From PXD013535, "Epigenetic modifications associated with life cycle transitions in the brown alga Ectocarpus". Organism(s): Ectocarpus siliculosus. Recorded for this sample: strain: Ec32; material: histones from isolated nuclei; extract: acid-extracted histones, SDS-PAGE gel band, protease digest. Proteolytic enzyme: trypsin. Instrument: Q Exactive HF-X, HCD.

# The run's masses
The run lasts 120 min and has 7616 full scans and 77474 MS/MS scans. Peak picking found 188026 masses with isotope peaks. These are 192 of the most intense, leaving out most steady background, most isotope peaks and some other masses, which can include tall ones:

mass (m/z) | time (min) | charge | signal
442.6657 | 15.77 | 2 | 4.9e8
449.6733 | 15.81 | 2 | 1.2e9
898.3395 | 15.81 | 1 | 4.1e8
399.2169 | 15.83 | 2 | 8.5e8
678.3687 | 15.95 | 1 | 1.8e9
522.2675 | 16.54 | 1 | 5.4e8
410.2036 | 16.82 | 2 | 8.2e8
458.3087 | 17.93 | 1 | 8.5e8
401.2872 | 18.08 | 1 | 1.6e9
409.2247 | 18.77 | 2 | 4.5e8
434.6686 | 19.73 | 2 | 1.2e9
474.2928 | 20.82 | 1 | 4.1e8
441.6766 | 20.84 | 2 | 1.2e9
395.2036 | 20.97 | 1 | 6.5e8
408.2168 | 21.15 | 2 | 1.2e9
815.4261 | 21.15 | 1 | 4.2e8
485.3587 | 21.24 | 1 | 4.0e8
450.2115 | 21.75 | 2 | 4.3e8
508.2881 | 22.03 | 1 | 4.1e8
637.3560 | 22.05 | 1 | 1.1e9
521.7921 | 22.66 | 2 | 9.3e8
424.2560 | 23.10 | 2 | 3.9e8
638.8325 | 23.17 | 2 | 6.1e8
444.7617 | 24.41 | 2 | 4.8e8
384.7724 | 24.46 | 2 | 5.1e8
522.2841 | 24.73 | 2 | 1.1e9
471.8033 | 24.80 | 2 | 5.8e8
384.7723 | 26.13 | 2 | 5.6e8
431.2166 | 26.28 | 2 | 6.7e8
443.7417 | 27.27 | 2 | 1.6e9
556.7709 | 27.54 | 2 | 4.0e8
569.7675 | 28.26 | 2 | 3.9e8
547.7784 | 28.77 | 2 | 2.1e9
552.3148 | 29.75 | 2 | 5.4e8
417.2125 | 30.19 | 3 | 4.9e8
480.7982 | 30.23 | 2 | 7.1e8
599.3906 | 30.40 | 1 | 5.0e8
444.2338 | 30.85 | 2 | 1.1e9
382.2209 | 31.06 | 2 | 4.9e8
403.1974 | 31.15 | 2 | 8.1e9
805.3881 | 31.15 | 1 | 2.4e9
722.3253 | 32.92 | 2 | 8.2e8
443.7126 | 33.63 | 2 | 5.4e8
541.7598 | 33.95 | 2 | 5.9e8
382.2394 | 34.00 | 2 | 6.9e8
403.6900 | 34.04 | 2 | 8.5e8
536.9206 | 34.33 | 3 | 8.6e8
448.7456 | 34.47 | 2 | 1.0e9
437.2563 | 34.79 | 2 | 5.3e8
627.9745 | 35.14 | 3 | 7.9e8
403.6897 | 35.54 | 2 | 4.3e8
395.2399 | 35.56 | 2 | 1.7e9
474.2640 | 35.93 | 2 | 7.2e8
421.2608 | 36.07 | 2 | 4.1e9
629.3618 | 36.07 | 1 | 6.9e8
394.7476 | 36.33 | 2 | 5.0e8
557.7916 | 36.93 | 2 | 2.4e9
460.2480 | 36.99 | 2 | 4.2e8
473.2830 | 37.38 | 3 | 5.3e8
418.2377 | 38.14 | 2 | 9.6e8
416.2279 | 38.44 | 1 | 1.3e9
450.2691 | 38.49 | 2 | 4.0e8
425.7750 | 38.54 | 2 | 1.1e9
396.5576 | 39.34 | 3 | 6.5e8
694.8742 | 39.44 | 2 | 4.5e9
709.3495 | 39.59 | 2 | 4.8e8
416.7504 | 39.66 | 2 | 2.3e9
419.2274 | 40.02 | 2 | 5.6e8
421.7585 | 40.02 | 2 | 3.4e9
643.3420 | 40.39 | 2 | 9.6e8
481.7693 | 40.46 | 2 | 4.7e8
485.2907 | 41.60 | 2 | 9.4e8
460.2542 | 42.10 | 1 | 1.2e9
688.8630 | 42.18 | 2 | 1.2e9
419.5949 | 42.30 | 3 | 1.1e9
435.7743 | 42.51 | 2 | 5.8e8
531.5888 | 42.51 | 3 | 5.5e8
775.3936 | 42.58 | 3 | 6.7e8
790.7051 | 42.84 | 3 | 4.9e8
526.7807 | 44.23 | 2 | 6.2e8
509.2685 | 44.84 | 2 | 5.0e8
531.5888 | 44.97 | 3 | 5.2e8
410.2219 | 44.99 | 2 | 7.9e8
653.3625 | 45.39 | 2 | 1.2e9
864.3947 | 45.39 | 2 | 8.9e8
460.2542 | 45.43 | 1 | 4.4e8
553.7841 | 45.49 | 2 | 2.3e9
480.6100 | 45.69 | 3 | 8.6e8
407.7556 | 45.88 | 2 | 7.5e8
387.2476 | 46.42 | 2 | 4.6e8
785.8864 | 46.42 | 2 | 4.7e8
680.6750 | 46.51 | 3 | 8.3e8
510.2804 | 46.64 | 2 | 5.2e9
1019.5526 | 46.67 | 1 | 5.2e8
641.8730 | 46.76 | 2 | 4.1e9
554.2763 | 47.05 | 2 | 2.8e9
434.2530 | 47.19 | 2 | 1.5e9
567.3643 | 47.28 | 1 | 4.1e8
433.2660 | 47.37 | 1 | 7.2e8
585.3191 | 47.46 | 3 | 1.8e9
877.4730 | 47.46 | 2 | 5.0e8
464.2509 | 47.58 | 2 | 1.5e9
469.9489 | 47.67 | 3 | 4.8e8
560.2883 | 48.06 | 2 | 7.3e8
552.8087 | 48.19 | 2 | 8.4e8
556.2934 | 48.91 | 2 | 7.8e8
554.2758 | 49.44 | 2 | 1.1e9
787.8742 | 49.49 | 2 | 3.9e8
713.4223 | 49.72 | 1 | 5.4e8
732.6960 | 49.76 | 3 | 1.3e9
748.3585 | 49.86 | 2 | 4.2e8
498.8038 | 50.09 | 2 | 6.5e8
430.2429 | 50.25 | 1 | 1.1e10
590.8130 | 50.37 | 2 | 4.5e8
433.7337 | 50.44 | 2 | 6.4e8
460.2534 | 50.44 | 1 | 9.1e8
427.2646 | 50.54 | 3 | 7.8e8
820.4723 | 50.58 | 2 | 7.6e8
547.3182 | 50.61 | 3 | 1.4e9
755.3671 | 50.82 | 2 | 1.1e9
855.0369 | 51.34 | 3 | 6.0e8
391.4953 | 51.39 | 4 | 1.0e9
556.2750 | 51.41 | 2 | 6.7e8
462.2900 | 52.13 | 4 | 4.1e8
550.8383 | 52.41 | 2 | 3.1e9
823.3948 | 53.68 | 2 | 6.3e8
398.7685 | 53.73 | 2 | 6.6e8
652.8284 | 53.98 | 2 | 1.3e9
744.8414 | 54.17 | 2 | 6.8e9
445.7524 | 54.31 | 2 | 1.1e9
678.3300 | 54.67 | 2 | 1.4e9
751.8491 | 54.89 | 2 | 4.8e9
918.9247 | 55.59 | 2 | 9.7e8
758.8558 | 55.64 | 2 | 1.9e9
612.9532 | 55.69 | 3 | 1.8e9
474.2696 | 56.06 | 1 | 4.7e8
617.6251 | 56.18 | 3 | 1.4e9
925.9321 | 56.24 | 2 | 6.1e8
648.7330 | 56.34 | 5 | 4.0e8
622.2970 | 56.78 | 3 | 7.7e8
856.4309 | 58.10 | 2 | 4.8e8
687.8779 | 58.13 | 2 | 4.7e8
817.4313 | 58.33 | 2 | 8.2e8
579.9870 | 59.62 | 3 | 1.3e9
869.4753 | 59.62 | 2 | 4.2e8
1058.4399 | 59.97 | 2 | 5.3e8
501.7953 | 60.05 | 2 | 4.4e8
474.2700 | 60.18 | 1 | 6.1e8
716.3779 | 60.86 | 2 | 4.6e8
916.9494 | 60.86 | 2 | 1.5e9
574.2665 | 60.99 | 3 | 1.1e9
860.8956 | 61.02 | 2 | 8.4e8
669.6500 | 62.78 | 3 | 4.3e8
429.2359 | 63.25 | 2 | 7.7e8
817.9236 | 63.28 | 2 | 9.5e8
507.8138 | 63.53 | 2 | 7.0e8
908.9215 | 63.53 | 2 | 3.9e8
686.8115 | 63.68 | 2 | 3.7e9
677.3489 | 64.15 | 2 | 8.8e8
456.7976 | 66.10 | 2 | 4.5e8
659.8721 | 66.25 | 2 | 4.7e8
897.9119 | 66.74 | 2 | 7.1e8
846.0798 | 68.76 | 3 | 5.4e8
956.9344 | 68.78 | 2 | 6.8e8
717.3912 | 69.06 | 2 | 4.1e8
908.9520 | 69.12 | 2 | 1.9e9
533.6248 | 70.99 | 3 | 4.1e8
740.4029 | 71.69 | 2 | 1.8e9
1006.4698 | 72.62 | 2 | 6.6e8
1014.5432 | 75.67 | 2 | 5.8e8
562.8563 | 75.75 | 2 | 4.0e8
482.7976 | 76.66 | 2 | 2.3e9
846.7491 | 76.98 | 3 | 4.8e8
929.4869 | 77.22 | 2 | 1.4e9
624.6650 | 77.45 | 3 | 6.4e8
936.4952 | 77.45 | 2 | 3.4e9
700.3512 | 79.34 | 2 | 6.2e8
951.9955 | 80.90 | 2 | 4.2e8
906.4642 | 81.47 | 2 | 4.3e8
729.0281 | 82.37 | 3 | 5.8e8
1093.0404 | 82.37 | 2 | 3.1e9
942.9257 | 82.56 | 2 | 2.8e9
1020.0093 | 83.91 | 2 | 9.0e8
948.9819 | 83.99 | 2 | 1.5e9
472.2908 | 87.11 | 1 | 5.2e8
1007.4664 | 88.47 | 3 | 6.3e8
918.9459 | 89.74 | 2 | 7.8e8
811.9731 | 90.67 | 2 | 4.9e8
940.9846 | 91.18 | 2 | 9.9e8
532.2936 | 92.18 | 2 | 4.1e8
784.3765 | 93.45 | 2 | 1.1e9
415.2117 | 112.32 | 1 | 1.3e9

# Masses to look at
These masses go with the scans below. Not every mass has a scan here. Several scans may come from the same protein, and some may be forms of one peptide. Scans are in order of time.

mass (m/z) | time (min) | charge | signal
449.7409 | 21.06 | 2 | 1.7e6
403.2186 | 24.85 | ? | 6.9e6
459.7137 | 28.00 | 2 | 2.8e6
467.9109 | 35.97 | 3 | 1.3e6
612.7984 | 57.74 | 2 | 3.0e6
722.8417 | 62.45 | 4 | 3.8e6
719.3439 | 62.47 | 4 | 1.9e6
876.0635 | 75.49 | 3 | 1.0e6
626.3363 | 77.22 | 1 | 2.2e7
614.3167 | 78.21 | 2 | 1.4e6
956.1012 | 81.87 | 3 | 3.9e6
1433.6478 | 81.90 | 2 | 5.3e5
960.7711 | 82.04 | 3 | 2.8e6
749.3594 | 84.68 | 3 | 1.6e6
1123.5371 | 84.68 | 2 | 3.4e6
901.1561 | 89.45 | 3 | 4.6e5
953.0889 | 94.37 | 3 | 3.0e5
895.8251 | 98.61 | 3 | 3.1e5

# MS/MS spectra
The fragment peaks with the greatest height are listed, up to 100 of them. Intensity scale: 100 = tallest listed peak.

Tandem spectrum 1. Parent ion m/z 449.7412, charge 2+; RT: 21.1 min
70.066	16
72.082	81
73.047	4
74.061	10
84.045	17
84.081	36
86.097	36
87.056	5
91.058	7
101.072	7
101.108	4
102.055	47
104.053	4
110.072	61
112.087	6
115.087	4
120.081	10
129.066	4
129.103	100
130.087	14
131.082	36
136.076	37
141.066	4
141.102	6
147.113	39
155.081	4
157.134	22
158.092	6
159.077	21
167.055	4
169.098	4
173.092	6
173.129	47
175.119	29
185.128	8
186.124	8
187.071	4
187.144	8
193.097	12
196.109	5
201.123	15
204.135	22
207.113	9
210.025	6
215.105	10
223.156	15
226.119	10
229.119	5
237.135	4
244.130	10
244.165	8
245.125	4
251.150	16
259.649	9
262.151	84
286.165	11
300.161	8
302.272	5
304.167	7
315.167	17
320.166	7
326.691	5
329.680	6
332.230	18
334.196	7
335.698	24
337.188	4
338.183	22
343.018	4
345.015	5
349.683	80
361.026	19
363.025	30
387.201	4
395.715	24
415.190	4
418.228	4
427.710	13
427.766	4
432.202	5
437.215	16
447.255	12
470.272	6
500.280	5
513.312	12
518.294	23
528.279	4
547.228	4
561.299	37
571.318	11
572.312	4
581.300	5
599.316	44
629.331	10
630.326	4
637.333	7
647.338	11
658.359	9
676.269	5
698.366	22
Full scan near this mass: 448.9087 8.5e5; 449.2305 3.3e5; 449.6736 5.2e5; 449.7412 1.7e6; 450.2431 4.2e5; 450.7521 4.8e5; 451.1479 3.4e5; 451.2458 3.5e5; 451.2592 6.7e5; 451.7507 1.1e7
ID: TVHLADSR, 90%
Source protein: RmlD-like substrate binding domain-containing protein (Esi_0004_0212, D8LMH5)
Fragment ions: imm. V (72.082), a1 (74.061), imm. L/I (86.097), imm. H (110.072), imm. R-NH3 (112.087), y1-NH3 (158.092), a2 (173.129), y1 (175.119), b2 (201.123), y2-NH3 (245.125), y2 (262.151), b3 (338.183), y6 2+ (349.683), int(HLAD) (437.215), y5 (561.299), b6 (637.333)
Further peaks fit a co-eluting peptide: ALREEVEADKGK/3 at m/z 448.91, with y1 (147.113), b2 (185.128), y2 (204.135), y3 (332.230), y4 (447.255), b4 (470.272), y5 (518.294), b5 (599.316), y6 (647.338)

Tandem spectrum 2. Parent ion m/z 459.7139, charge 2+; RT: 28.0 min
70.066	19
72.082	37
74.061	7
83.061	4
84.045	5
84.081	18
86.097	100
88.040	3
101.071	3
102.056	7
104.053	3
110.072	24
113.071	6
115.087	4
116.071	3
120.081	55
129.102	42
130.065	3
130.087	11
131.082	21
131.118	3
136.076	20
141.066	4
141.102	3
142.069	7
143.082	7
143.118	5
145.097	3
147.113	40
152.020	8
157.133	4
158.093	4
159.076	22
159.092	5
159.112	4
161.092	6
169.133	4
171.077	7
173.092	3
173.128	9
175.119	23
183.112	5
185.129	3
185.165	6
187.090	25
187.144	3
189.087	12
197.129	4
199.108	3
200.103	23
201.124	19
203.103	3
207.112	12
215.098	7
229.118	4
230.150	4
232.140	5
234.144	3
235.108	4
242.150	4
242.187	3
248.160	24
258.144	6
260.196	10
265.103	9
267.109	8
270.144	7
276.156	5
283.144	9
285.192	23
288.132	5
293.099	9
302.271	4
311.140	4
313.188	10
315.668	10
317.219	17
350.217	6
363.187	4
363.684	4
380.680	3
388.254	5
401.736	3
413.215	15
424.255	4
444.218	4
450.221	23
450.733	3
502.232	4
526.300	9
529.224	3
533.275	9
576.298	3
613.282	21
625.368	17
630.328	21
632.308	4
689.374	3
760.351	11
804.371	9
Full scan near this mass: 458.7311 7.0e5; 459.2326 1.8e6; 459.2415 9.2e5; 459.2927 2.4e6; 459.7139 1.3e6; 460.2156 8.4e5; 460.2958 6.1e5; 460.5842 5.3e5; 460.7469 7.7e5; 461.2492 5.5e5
ID: ASFYSDTK, 99%
Source protein: RmlD-like substrate binding domain-containing protein (Esi_0004_0212, D8LMH5)
Fragment ions: imm. T (74.061), imm. K-NH3 (84.081), imm. D (88.040), imm. F (120.081), y1-H2O (129.102), y1-NH3 (130.087), a2 (131.082), imm. Y (136.076), b2-H2O (141.066), y1 (147.113), b2 (159.076), y2-H2O (230.150), y2 (248.160), b3-H2O (288.132), y3 (363.187), y6 2+ (380.680), y4 (450.221), y5 (613.282), y6 (760.351)

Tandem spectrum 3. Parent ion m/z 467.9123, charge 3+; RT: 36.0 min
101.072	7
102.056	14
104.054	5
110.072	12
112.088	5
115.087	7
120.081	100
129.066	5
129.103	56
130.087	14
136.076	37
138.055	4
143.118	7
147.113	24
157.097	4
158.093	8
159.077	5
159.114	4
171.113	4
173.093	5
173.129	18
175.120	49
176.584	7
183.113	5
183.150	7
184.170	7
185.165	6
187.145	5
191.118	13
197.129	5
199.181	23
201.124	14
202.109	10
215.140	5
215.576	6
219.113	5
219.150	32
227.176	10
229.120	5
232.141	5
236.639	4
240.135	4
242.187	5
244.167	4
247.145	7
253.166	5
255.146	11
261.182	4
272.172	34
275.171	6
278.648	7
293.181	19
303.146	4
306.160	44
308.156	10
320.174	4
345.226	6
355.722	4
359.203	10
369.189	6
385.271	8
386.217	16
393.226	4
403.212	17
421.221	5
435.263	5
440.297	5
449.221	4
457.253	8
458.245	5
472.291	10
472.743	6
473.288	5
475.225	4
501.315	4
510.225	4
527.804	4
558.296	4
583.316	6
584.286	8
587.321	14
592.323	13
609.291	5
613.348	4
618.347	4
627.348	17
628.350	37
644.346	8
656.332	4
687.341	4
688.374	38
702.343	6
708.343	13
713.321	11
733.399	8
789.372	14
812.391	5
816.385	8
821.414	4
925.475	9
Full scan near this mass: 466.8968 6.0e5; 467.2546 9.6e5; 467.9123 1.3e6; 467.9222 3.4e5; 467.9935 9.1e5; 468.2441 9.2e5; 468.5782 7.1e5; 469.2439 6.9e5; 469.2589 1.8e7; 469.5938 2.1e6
ID: VRM[Oxidation]PISDDLSPR, 90%
Source protein: RmlD-like substrate binding domain-containing protein (Esi_0004_0212, D8LMH5)
Fragment ions: imm. M (104.054), imm. R-NH3 (112.088), y1-NH3 (158.093), y1 (175.120), b3 2+ (202.109), y2-NH3 (255.146), y2 (272.172), y3 (359.203), b3 (403.212), y4 (472.291), y5 (587.321), b5 (613.348), y6 (702.343), y7 (789.372)
Further peaks fit a co-eluting peptide: YRTYEVLKEETANPR/4 at m/z 467.99, with b2 (320.174), y3 (386.217), b3 (421.221), y4 (457.253), y5 (558.296), b4 (584.286), y6 (687.341), b5 (713.321), b6 (812.391), y7 (816.385), b7 (925.475)

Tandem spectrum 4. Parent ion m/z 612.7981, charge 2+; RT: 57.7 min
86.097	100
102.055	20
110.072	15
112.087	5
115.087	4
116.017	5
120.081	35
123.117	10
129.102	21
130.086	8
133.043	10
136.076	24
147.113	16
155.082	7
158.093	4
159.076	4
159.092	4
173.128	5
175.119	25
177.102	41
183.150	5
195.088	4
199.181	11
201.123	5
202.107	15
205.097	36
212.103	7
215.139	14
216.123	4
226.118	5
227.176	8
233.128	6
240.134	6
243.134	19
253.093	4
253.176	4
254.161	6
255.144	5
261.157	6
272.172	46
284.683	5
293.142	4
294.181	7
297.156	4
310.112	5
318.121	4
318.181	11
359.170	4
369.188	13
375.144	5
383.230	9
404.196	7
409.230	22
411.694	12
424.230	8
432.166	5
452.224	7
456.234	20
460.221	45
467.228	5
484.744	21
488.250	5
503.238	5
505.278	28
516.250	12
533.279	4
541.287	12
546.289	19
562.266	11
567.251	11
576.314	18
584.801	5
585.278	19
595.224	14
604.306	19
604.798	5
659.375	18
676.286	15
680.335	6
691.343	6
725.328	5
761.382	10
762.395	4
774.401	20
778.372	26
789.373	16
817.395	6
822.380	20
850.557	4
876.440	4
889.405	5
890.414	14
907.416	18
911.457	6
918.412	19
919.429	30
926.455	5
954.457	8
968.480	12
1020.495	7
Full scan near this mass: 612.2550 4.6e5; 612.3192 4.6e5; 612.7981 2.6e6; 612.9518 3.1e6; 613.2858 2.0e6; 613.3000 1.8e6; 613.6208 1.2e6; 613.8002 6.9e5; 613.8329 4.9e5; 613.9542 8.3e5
ID: GFLESDAPNFK, 99%
Source protein: RmlD-like substrate binding domain-containing protein (Esi_0004_0212, D8LMH5)
Fragment ions: imm. L/I (86.097), imm. E (102.055), imm. F (120.081), y1-H2O (129.102), y1-NH3 (130.086), y1 (147.113), a2 (177.102), b2 (205.097), y2 (294.181), b3 (318.181), int(PNF) (359.170), y4-NH3 (488.250), y4 (505.278), b5-H2O (516.250), y5 (576.314), y6 (691.343), y7 (778.372), y8-H2O (889.405), y8 (907.416), y9 (1020.495)

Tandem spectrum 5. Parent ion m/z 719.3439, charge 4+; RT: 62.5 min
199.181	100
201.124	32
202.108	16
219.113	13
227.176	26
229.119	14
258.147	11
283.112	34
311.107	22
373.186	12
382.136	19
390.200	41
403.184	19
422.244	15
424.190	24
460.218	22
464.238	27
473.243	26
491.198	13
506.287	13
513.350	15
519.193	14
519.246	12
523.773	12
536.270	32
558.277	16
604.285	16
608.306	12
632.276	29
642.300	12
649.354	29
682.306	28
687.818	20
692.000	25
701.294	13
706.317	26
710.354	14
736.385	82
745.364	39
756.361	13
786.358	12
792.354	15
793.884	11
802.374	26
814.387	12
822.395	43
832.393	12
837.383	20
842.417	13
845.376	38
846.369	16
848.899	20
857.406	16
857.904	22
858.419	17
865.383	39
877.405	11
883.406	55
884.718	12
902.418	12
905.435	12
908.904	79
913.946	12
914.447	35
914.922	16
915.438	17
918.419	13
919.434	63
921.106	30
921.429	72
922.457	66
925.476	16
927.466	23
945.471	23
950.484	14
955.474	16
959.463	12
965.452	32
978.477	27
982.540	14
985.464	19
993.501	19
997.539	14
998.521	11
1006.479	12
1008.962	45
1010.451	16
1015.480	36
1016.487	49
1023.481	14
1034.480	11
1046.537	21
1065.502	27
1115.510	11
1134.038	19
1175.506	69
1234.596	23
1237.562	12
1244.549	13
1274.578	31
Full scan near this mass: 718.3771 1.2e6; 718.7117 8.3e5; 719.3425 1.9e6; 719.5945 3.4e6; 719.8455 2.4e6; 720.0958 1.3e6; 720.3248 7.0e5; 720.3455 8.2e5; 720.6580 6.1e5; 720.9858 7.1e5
ID: LLDEHHLSISGGGFHVC[Carbamidomethyl]GLYYEGGEK, 99%
Source protein: non-specific serine/threonine protein kinase (Esi_0060_0082, D8LQT3)
Fragment ions: a2 (199.181), b2 (227.176), int(LD) (229.119), y2-H2O (258.147), b6 2+ (373.186), int(DEH) (382.136), y4 (390.200), b8-H2O 2+ (464.238), b8 2+ (473.243), int(DEHH) (519.193), y5 (519.246), b5 (608.306), y6 (682.306), y12 2+ (706.317), b6 (745.364), y21 3+ (756.361), y7 (845.376), y16 2+ (865.383), y24 3+ (883.406), y17 2+ (908.904), y25 3+ (921.106), b17-H2O 2+ (921.429), b8-H2O (927.466), b8 (945.471), y18 2+ (965.452), y19 2+ (1008.962), y9 (1015.480), y20 2+ (1065.502), y21 2+ (1134.038), y10 (1175.506), y11 (1274.578)
Further peaks fit a co-eluting peptide: VTLEGKDTGDFAWSLSNTSK/3 at m/z 719.36, with b2 (201.124), y5 (536.270), y6 (649.354), y7 (736.385), y9 (993.501), b10 (1016.487), b12 (1234.596)

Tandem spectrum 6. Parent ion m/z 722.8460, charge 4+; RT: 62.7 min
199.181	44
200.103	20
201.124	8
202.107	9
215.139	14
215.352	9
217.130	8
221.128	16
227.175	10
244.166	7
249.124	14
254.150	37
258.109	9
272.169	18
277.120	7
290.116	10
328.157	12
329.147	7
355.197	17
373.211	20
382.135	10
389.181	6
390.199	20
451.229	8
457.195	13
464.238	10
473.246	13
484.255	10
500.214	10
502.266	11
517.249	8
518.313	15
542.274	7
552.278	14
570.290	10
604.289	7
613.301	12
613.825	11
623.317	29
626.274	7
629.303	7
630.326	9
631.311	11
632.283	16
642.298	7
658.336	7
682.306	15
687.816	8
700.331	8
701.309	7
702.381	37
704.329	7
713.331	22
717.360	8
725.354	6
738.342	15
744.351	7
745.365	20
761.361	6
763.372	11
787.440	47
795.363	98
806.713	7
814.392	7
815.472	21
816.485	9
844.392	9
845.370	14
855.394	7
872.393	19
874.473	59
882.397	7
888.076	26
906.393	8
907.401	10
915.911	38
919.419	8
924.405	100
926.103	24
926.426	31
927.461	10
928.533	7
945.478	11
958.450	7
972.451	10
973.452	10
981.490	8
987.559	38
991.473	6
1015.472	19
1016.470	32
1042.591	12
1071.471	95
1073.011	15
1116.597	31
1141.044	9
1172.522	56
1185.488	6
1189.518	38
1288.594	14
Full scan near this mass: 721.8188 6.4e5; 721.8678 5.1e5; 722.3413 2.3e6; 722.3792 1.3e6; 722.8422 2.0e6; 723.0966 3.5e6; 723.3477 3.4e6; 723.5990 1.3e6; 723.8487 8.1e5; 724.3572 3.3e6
Against scan 5, the neutral mass is about 14.01 Da heavier. Recurring here: scan 5's b2, b6, b8, b8 2+, y4, y6, y7 and y9. Moved by the same mass, divided by the ion's charge: that scan's y10 to 1189.518, y11 to 1288.594, y12 2+ to 713.331, y16 2+ to 872.393, y17 2+ to 915.911.
ID: LLDEHHLSISGGGFHVC[Propionamide]GLYYEGGEK, 90%
Source protein: non-specific serine/threonine protein kinase (Esi_0060_0082, D8LQT3)
Fragment ions: a2 (199.181), b2 (227.175), b6 3+ (249.124), int(DEH) (382.135), y4 (390.199), b8-H2O 2+ (464.238), b8 2+ (473.246), int(EHHL) (517.249), b12 2+ (630.326), y6 (682.306), y12-H2O 2+ (704.329), y12 2+ (713.331), b6 (745.365), y22 3+ (806.713), y7 (845.370), y16 2+ (872.393), y24 3+ (888.076), y17-NH3 2+ (907.401), y17 2+ (915.911), b8-H2O (927.461), b8 (945.478), y8 (958.450), y18 2+ (972.451), y9 (1015.472), y21 2+ (1141.044), y10 (1189.518), y11 (1288.594)

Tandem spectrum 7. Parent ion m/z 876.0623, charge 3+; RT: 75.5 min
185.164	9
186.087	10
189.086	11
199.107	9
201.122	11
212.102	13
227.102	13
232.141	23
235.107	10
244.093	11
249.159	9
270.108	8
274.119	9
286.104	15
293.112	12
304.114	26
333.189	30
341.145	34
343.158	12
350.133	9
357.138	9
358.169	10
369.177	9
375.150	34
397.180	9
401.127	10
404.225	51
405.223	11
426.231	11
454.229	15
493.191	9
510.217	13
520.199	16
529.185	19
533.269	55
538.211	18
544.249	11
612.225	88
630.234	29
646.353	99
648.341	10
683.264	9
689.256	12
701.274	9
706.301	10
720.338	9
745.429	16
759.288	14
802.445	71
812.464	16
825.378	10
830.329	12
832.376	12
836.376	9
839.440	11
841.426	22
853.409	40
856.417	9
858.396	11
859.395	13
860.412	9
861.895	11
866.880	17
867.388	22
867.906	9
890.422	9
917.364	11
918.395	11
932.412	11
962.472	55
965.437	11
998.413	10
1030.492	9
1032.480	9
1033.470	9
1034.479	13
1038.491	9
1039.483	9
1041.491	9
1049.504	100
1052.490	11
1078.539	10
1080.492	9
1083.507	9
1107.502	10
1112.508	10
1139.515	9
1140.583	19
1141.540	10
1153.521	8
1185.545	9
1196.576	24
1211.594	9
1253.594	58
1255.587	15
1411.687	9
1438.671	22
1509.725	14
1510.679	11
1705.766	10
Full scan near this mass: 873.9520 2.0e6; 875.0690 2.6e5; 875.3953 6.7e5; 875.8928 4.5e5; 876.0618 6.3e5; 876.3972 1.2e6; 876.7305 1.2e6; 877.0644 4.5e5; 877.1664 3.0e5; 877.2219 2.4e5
ID: STDAYYESVTAGQGFSC[Carbamidomethyl]GVLEATGR, 99%
Source protein: non-specific serine/threonine protein kinase (Esi_0060_0082, D8LQT3)
Fragment ions: int(GQ) (186.087), b2 (189.086), int(VT) (201.122), y2 (232.141), int(AY) (235.107), b3-H2O (286.104), int(YE) (293.112), b3 (304.114), y3 (333.189), int(DAY) (350.133), b4-H2O (357.138), b4 (375.150), y4 (404.225), a5 (510.217), b5-H2O (520.199), y5 (533.269), b5 (538.211), y6 (646.353), b6-H2O (683.264), b6 (701.274), y7 (745.429), y8 (802.445), b7 (830.329), y18-NH3 2+ (890.422), b8 (917.364), y9 (962.472), b9-H2O (998.413), y10-NH3 (1032.480), y10 (1049.504), y22-NH3 2+ (1153.521), y11 (1196.576), y12 (1253.594), y14 (1438.671), y15 (1509.725)

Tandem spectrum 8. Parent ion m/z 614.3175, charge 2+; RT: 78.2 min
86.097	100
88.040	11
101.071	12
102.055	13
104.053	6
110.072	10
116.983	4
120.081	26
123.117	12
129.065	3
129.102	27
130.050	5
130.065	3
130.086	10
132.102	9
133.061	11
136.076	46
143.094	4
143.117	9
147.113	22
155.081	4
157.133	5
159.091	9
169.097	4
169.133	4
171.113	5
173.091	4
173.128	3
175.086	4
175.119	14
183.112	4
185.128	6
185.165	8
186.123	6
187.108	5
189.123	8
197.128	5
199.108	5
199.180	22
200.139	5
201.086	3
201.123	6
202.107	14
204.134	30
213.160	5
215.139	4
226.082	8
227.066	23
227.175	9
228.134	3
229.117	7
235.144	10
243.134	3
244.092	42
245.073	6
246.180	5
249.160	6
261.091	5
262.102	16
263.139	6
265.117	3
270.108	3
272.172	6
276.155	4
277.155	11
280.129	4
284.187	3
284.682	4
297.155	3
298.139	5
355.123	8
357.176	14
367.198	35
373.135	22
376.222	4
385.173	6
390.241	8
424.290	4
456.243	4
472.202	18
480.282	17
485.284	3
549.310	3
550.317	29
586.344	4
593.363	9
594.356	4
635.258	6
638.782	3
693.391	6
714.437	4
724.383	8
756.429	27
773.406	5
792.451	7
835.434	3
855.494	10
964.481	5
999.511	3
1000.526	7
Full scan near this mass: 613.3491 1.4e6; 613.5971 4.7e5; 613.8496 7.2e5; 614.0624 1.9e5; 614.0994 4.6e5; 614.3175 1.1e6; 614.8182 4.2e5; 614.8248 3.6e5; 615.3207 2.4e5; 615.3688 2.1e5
ID: [Acetyl]-SDQVYLLYGK, 99%
Source protein: RmlD-like substrate binding domain-containing protein (Esi_0004_0212, D8LMH5)
Fragment ions: imm. L/I (86.097), imm. D (88.040), imm. Q (101.071), a1 (102.055), y1-H2O (129.102), b1 (130.050), y1-NH3 (130.086), imm. Y (136.076), y1 (147.113), y2-H2O (186.123), y2-NH3 (187.108), int(LL-CO) (199.180), int(QV-CO) (200.139), y2 (204.134), b2-H2O (227.066), int(LL) (227.175), int(QV) (228.134), int(VY-CO) (235.144), int(DQ) (244.092), b2 (245.073), int(YL-CO) (249.160), int(VY) (263.139), int(YL) (277.155), b3-H2O (355.123), y3 (367.198), b3 (373.135), int(VYL) (376.222), int(YLL) (390.241), b4 (472.202), y4 (480.282), y5 (593.363), b5 (635.258), y6 (756.429), y7 (855.494)

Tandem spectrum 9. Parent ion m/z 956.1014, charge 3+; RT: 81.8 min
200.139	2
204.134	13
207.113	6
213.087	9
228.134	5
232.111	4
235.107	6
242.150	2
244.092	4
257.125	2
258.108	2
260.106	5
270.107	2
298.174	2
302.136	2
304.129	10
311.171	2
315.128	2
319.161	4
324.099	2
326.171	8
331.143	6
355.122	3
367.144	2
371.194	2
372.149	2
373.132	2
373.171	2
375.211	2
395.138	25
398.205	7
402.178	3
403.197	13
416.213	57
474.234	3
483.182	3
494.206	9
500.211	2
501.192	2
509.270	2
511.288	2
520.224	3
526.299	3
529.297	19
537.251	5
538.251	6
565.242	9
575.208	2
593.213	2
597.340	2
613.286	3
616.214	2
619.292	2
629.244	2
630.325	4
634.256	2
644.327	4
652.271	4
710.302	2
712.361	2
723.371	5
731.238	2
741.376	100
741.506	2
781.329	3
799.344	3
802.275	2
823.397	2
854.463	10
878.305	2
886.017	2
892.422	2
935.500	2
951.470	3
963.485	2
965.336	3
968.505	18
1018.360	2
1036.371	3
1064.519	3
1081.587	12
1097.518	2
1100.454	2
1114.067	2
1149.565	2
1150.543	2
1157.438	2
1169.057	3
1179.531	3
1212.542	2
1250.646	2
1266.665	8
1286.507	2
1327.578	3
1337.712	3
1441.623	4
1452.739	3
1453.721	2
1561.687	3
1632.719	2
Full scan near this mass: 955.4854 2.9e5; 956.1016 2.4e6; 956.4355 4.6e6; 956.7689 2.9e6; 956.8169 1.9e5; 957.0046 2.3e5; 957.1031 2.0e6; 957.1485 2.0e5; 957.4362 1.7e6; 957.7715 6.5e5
ID: AYC[Carbamidomethyl]VASFDDGAEQDAGQLNIPDLPDGK, 99%
Source protein: non-specific serine/threonine protein kinase (Esi_0060_0082, D8LQT3)
Fragment ions: int(LN-CO) (200.139), y2 (204.134), a2 (207.113), int(PD) (213.087), int(LN) (228.134), int(C[Carbamidomethyl]V-CO) (232.111), b2 (235.107), int(QL) (242.150), int(QD) (244.092), int(AGQ) (257.125), int(EQ) (258.108), int(C[Carbamidomethyl]V) (260.106), int(PDG) (270.107), y3-NH3 (302.136), int(QDA) (315.128), y3 (319.161), int(YC[Carbamidomethyl]) (324.099), int(IPD) (326.171), int(C[Carbamidomethyl]VA) (331.143), int(EQD-H2O) (355.122), a3 (367.144), y7 2+ (371.194), int(QDAG) (372.149), int(EQD) (373.132), b3 (395.138), y4-H2O (398.205), y4 (416.213), b4 (494.206), y5-H2O (511.288), y5 (529.297), a5 (537.251), int(PDLPD) (538.251), b5 (565.242), y6 (644.327), b6 (652.271), y7-H2O (723.371), y7 (741.376), b7-H2O (781.329), b7 (799.344), y8 (854.463), y9-NH3 (951.470), y9 (968.505), y10 (1081.587), y12 (1266.665), b12 (1286.507), y13 (1337.712), y14 (1452.739)

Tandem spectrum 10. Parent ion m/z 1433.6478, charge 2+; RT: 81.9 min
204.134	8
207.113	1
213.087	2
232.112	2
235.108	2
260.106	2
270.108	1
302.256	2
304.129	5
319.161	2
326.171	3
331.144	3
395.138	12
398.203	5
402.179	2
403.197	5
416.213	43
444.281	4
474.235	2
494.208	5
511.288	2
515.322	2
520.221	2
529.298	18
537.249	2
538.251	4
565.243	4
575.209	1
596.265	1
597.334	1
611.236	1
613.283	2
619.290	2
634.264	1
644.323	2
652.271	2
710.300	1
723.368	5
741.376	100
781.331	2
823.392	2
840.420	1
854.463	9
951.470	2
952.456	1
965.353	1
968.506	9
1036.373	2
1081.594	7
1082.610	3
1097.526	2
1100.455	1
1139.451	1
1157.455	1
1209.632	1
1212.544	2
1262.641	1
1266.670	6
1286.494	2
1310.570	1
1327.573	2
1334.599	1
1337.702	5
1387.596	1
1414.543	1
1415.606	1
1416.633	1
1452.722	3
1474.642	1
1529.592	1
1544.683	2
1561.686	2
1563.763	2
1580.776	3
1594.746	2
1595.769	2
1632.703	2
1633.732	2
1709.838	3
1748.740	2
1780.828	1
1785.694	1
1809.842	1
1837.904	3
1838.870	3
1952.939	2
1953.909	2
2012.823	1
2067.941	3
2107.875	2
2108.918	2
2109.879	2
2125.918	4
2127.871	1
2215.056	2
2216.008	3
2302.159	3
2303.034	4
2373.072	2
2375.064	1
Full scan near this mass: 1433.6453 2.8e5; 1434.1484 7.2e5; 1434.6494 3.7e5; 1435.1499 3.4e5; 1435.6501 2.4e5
The same neutral mass as scan 9, at another charge and at about the same time. Recurring here: scan 9's y6, y7, y8, y9, y10, y12, y13 and y14.
ID: AYC[Carbamidomethyl]VASFDDGAEQDAGQLNIPDLPDGK, 99%
Source protein: non-specific serine/threonine protein kinase (Esi_0060_0082, D8LQT3)
Fragment ions: y2 (204.134), a2 (207.113), int(PD) (213.087), int(C[Carbamidomethyl]V-CO) (232.112), b2 (235.108), int(C[Carbamidomethyl]V) (260.106), int(PDG) (270.108), y3 (319.161), int(IPD) (326.171), int(C[Carbamidomethyl]VA) (331.144), b3 (395.138), y4-H2O (398.203), y4 (416.213), b4 (494.208), y5-H2O (511.288), y5 (529.298), a5 (537.249), int(PDLPD) (538.251), b5 (565.243), b6-H2O (634.264), y6 (644.323), b6 (652.271), y7-H2O (723.368), y7 (741.376), b7-H2O (781.331), y8 (854.463), y9-NH3 (951.470), y9 (968.506), y10 (1081.594), b11-H2O (1139.451), b11 (1157.455), y11 (1209.632), y12 (1266.670), b12 (1286.494), y13 (1337.702), b13 (1414.543), y14 (1452.722), b14 (1529.592), y15-NH3 (1563.763), y15 (1580.776), y16 (1709.838), b17 (1785.694), y18 (1837.904), y19 (1952.939), b19 (2012.823), y20 (2067.941), b20-H2O (2107.875), b20-NH3 (2108.918), b20 (2125.918), y23 (2373.072)

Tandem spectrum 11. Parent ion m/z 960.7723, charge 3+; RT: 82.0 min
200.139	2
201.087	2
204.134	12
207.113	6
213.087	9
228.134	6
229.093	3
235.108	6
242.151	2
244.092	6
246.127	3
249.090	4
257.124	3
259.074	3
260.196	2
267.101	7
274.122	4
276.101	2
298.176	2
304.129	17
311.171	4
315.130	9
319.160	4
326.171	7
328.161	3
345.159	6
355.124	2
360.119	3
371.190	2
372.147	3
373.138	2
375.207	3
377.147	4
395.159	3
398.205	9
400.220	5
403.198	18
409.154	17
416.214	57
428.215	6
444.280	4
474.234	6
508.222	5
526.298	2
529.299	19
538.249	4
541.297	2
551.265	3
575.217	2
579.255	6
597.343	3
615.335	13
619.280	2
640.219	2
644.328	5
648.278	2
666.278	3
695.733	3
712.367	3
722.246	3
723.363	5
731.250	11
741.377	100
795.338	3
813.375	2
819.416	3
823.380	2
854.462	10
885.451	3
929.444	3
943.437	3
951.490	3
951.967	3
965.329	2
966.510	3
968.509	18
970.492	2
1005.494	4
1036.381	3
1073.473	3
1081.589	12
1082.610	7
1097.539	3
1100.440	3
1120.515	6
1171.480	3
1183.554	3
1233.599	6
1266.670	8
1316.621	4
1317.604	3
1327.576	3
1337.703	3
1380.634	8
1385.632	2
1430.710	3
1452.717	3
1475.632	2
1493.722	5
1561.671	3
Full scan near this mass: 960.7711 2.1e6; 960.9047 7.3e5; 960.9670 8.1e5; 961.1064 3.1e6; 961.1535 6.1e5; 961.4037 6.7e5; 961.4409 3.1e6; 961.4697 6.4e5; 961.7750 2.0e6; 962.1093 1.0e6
Relative to scan 9, this peptide measures about 14.01 Da heavier. The peaks in common include that scan's y7, y7 2+, y8, y9, y10, y12, y13 and y14. Moved by the same mass: scan 9's b3 to 409.154, b4 to 508.222, b5 to 579.255.
ID: AYC[Propionamide]VASFDDGAEQDAGQLNIPDLPDGK, 90%
Source protein: non-specific serine/threonine protein kinase (Esi_0060_0082, D8LQT3)
Fragment ions: int(LN-CO) (200.139), int(AE) (201.087), y2 (204.134), a2 (207.113), int(PD) (213.087), int(LN) (228.134), b2 (235.108), int(QL) (242.151), int(QD) (244.092), int(C[Propionamide]V-CO) (246.127), int(AGQ) (257.124), int(C[Propionamide]V) (274.122), int(QDA) (315.130), y3 (319.160), int(IPD) (326.171), int(C[Propionamide]VA) (345.159), int(EQD-H2O) (355.124), y7 2+ (371.190), int(EQD) (373.138), y4-H2O (398.205), b3 (409.154), y4 (416.214), b4 (508.222), y5 (529.299), int(PDLPD) (538.249), y10 2+ (541.297), a5 (551.265), b5 (579.255), y6 (644.328), b6-H2O (648.278), y7-H2O (723.363), y7 (741.377), y8 (854.462), y9 (968.509), y10 (1081.589), b10 (1100.440), b11 (1171.480), y12 (1266.670), y13 (1337.703), y14 (1452.717)

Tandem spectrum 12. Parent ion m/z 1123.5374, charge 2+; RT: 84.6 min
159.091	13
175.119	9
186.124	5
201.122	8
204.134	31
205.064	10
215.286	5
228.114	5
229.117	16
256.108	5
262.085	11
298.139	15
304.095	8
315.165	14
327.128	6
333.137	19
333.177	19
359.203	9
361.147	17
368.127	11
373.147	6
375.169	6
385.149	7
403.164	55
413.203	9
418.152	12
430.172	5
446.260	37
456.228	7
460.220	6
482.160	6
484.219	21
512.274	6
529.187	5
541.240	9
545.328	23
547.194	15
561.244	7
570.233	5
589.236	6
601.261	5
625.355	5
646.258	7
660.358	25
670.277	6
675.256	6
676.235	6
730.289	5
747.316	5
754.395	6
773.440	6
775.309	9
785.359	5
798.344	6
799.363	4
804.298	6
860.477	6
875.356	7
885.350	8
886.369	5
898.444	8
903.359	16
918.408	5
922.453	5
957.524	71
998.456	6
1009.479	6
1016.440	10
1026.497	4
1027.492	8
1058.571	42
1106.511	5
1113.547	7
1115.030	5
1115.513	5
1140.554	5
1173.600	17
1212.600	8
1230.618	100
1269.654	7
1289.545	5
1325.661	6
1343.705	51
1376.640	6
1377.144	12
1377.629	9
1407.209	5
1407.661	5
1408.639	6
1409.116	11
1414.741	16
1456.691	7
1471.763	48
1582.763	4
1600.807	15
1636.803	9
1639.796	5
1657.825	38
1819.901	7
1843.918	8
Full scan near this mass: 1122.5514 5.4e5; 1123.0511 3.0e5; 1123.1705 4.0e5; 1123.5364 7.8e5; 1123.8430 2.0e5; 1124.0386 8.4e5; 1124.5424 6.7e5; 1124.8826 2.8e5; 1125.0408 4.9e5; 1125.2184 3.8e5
ID: VEC[Propionamide]WGEGALGDTPSLDVLEGK, 90%
Source protein: non-specific serine/threonine protein kinase (Esi_0060_0082, D8LQT3)
Fragment ions: imm. W (159.091), y2-H2O (186.124), a2 (201.122), y2 (204.134), b2 (229.117), int(EC[Propionamide]) (304.095), y3-H2O (315.165), y3 (333.177), a3 (375.169), b3-H2O (385.149), b3 (403.164), int(PSLD) (413.203), int(C[Propionamide]WG) (418.152), int(WGEG) (430.172), y4 (446.260), int(PSLDV) (512.274), y5 (545.328), int(EC[Propionamide]WG) (547.194), int(PSLDVL) (625.355), b5 (646.258), y6 (660.358), a6 (747.316), y7 (773.440), b6 (775.309), y8 (860.477), b8-H2O (885.350), b8 (903.359), y18 2+ (922.453), y9 (957.524), y19 2+ (1009.479), b9 (1016.440), y10 (1058.571), prec-NH3 2+ (1115.030), y11 (1173.600), y12-H2O (1212.600), y12 (1230.618), b12 (1289.545), y13 (1343.705), y14 (1414.741), y15 (1471.763), y16 (1600.807), y17 (1657.825), y18 (1843.918)

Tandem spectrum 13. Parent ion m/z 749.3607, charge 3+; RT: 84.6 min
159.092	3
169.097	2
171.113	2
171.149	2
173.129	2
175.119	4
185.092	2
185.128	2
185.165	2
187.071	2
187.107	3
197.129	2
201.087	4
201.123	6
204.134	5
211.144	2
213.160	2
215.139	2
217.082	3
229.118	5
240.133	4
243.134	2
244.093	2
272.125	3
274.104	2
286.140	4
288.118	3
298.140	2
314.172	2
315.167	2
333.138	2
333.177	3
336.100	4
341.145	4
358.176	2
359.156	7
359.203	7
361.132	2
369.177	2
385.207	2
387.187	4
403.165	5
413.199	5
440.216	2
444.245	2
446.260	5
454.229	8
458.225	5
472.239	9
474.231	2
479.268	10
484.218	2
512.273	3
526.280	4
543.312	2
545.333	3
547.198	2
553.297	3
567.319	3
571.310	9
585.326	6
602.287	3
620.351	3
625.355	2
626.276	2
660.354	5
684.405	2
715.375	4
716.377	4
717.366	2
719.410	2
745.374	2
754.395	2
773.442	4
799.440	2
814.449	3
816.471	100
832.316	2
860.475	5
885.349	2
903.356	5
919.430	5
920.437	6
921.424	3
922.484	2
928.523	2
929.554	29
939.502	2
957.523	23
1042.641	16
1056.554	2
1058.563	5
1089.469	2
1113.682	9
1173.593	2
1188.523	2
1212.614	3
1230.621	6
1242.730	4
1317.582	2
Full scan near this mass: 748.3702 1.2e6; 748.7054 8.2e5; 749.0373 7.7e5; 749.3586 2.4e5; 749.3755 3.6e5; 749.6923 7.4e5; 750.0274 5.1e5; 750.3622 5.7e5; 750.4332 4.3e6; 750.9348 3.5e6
The same neutral mass as scan 12, at another charge and at about the same time. The peaks in common include that scan's y5, y6, y7, y8, y9, y10, y11 and y12.
ID: VEC[Propionamide]WGEGALGDTPSLDVLEGK, 90%
Source protein: non-specific serine/threonine protein kinase (Esi_0060_0082, D8LQT3)
Fragment ions: imm. W (159.092), y2-NH3 (187.107), a2 (201.123), y2 (204.134), b2 (229.118), int(GEG) (244.093), int(GDT) (274.104), int(LGD) (286.140), y3-H2O (315.167), y3 (333.177), int(LGDT) (387.187), b3 (403.165), int(PSLD) (413.199), y4 (446.260), y9 2+ (479.268), int(PSLDV) (512.273), y5 (545.333), int(EC[Propionamide]WG) (547.198), int(PSLDVL) (625.355), y6 (660.354), y7 (773.442), b7 (832.316), y8 (860.475), b8-H2O (885.349), b8 (903.356), y9-H2O (939.502), y9 (957.523), y10 (1058.563), y11 (1173.593), y12-H2O (1212.614), y12 (1230.621)

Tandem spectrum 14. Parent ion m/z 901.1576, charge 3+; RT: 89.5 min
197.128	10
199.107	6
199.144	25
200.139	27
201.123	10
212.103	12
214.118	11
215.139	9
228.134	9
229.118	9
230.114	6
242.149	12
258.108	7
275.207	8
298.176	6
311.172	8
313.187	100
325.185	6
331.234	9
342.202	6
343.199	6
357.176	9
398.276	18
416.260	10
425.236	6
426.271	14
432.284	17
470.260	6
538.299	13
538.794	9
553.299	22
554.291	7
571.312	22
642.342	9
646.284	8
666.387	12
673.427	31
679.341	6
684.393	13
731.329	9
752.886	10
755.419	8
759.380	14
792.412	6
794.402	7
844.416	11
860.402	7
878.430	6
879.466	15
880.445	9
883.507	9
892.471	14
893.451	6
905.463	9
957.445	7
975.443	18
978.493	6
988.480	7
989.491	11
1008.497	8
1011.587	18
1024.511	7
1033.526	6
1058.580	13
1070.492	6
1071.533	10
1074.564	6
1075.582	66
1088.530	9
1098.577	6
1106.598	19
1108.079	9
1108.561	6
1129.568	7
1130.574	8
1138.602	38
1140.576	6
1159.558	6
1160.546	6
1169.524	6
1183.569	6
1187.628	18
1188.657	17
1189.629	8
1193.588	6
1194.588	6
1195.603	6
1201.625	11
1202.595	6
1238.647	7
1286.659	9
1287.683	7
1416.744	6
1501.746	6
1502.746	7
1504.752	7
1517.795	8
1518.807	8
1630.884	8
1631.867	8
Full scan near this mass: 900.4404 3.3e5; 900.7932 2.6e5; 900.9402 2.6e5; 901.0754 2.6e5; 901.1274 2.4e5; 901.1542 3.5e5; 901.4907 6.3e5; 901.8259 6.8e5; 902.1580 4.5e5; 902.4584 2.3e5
ID: VVNIPNSM[Oxidation]TVLTDLLPVSLAM[Oxidation]ADKK, 90%
Source protein: RmlD-like substrate binding domain-containing protein (Esi_0004_0212, D8LMH5)
Fragment ions: b2 (199.144), y2 (275.207), b3 (313.187), int(NIP) (325.185), int(DLL) (342.202), a4 (398.276), b4 (426.271), y10 2+ (538.299), int(PNSM[Oxidation]TV) (646.284), y6 (679.341), y8 (879.466), y10-CH4SO (1011.587), b10 (1071.533), y10 (1075.582), y21-CH4SO 2+ (1106.598), y21 2+ (1138.602), y11 (1188.657), y14 (1517.795), y14 iso1 (1518.807), y15 (1630.884)

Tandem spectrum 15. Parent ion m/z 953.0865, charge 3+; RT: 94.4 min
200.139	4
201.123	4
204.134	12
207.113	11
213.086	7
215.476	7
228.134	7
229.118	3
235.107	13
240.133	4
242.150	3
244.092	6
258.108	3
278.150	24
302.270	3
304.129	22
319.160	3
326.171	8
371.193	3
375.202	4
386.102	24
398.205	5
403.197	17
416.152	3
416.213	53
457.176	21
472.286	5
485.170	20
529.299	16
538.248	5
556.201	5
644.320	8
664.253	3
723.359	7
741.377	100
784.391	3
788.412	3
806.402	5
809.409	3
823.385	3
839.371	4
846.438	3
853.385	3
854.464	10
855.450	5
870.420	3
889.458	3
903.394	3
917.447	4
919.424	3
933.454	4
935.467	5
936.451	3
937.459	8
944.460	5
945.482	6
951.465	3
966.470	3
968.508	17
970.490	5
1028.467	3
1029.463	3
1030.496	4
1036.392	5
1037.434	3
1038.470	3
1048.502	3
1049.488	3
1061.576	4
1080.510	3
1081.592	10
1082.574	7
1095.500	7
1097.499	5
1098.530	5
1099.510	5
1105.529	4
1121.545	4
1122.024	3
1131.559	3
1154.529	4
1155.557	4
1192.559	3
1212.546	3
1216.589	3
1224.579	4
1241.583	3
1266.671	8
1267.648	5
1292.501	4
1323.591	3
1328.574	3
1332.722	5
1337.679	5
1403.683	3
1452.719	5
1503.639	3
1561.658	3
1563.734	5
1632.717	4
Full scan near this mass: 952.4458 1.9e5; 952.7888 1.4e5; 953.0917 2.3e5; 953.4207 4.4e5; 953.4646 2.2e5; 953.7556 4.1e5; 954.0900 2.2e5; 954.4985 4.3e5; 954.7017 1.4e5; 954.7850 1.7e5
Compared with scan 10, this peptide measures about 9.04 Da lighter. Shared peaks include scan 10's y5, y6, y7, y8, y9, y10, y12 and y14. Moved by the same mass: that scan's b3 to 386.102, b4 to 485.170, b5 to 556.201.
ID: AYC[Trioxidation]VASFDDGAEQDAGQLNIPDLPDGK, 90%
Source protein: non-specific serine/threonine protein kinase (Esi_0060_0082, D8LQT3)
Fragment ions: int(LN-CO) (200.139), int(DL-CO) (201.123), y2 (204.134), a2 (207.113), int(PD) (213.086), int(LN) (228.134), int(DL) (229.118), b2 (235.107), int(QL) (242.150), int(QD) (244.092), int(EQ) (258.108), y3 (319.160), int(IPD) (326.171), y7 2+ (371.193), b3 (386.102), y4-H2O (398.205), y4 (416.213), a4 (457.176), b4 (485.170), y5 (529.299), int(PDLPD) (538.248), b5 (556.201), y6 (644.320), y7-H2O (723.359), y7 (741.377), y8 (854.464), y9 (968.508), y10 (1081.592), y21-NH3 2+ (1099.510), y12 (1266.671), y14 (1452.719)

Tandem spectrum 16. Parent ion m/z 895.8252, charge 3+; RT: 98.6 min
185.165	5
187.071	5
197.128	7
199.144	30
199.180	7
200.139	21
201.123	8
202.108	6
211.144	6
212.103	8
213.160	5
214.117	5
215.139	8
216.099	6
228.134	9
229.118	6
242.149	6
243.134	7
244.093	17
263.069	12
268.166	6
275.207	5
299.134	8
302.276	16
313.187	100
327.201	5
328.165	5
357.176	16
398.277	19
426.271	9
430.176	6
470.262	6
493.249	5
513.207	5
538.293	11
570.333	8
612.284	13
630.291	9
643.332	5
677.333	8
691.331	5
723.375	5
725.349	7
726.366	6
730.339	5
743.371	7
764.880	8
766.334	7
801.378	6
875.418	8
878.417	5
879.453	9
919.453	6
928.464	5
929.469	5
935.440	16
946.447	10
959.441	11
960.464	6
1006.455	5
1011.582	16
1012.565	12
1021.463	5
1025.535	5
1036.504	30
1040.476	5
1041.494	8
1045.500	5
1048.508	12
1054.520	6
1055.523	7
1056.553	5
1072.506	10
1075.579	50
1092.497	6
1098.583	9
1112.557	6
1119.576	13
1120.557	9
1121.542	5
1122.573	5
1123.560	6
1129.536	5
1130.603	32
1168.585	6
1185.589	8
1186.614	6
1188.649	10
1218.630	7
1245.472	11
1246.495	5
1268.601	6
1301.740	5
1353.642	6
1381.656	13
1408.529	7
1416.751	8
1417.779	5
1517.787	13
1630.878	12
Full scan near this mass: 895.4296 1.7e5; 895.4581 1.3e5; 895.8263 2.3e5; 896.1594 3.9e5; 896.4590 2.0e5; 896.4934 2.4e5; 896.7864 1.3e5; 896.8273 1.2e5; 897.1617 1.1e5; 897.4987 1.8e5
Relative to scan 14, this peptide measures about 16.00 Da lighter. Shared peaks include that scan's b3, b4, y2, y8, y10, y10 2+, y11 and y15. Moved by the same mass, divided by the ion's charge: scan 14's y21 2+ to 1130.603.
ID: VVNIPNSMTVLTDLLPVSLAM[Oxidation]ADKK, 90%
Source protein: RmlD-like substrate binding domain-containing protein (Esi_0004_0212, D8LMH5)
Fragment ions: b2 (199.144), y2 (275.207), int(PNS) (299.134), b3 (313.187), int(VNI) (327.201), a4 (398.277), b4 (426.271), int(PNSM) (430.176), y10 2+ (538.293), int(PNSMTV) (630.291), y8 (879.453), y10-CH4SO (1011.582), y10 (1075.579), y21 2+ (1130.603), y11 (1188.649), y12 (1301.740), y13 (1416.751), y15 (1630.878)

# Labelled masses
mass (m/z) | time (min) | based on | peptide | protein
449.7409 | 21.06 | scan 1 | TVHLADSR | RmlD-like substrate binding domain-containing protein (D8LMH5)
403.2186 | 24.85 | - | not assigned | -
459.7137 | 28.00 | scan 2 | ASFYSDTK | RmlD-like substrate binding domain-containing protein (D8LMH5)
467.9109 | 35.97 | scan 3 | VRM[Oxidation]PISDDLSPR | RmlD-like substrate binding domain-containing protein (D8LMH5)
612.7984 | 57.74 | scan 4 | GFLESDAPNFK | RmlD-like substrate binding domain-containing protein (D8LMH5)
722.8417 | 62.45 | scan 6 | LLDEHHLSISGGGFHVC[Propionamide]GLYYEGGEK | non-specific serine/threonine protein kinase (D8LQT3)
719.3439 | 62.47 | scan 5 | LLDEHHLSISGGGFHVC[Carbamidomethyl]GLYYEGGEK | non-specific serine/threonine protein kinase (D8LQT3)
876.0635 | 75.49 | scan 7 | STDAYYESVTAGQGFSC[Carbamidomethyl]GVLEATGR | non-specific serine/threonine protein kinase (D8LQT3)
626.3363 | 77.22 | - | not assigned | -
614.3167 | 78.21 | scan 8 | [Acetyl]-SDQVYLLYGK | RmlD-like substrate binding domain-containing protein (D8LMH5)
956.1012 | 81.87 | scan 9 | AYC[Carbamidomethyl]VASFDDGAEQDAGQLNIPDLPDGK | non-specific serine/threonine protein kinase (D8LQT3)
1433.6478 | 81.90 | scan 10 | AYC[Carbamidomethyl]VASFDDGAEQDAGQLNIPDLPDGK | non-specific serine/threonine protein kinase (D8LQT3)
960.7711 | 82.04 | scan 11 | AYC[Propionamide]VASFDDGAEQDAGQLNIPDLPDGK | non-specific serine/threonine protein kinase (D8LQT3)
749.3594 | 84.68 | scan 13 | VEC[Propionamide]WGEGALGDTPSLDVLEGK | non-specific serine/threonine protein kinase (D8LQT3)
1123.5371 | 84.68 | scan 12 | VEC[Propionamide]WGEGALGDTPSLDVLEGK | non-specific serine/threonine protein kinase (D8LQT3)
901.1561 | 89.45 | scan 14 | VVNIPNSM[Oxidation]TVLTDLLPVSLAM[Oxidation]ADKK | RmlD-like substrate binding domain-containing protein (D8LMH5)
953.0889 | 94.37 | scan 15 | AYC[Trioxidation]VASFDDGAEQDAGQLNIPDLPDGK | non-specific serine/threonine protein kinase (D8LQT3)
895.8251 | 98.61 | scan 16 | VVNIPNSMTVLTDLLPVSLAM[Oxidation]ADKK | RmlD-like substrate binding domain-containing protein (D8LMH5)

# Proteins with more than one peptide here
- Scans 1, 2, 3, 4, 8, 14 and 16: 6 peptides of RmlD-like substrate binding domain-containing protein (Esi_0004_0212, D8LMH5). These scans cover residues 2-11, 29-36, 120-138, 156-167 and 179-203 of its 302 residues.
- Scans 5, 6, 7, 9, 10, 11, 12, 13 and 15: 4 peptides of non-specific serine/threonine protein kinase (Esi_0060_0082, D8LQT3). These scans cover residues 38-109 and 116-142 of its 321 residues.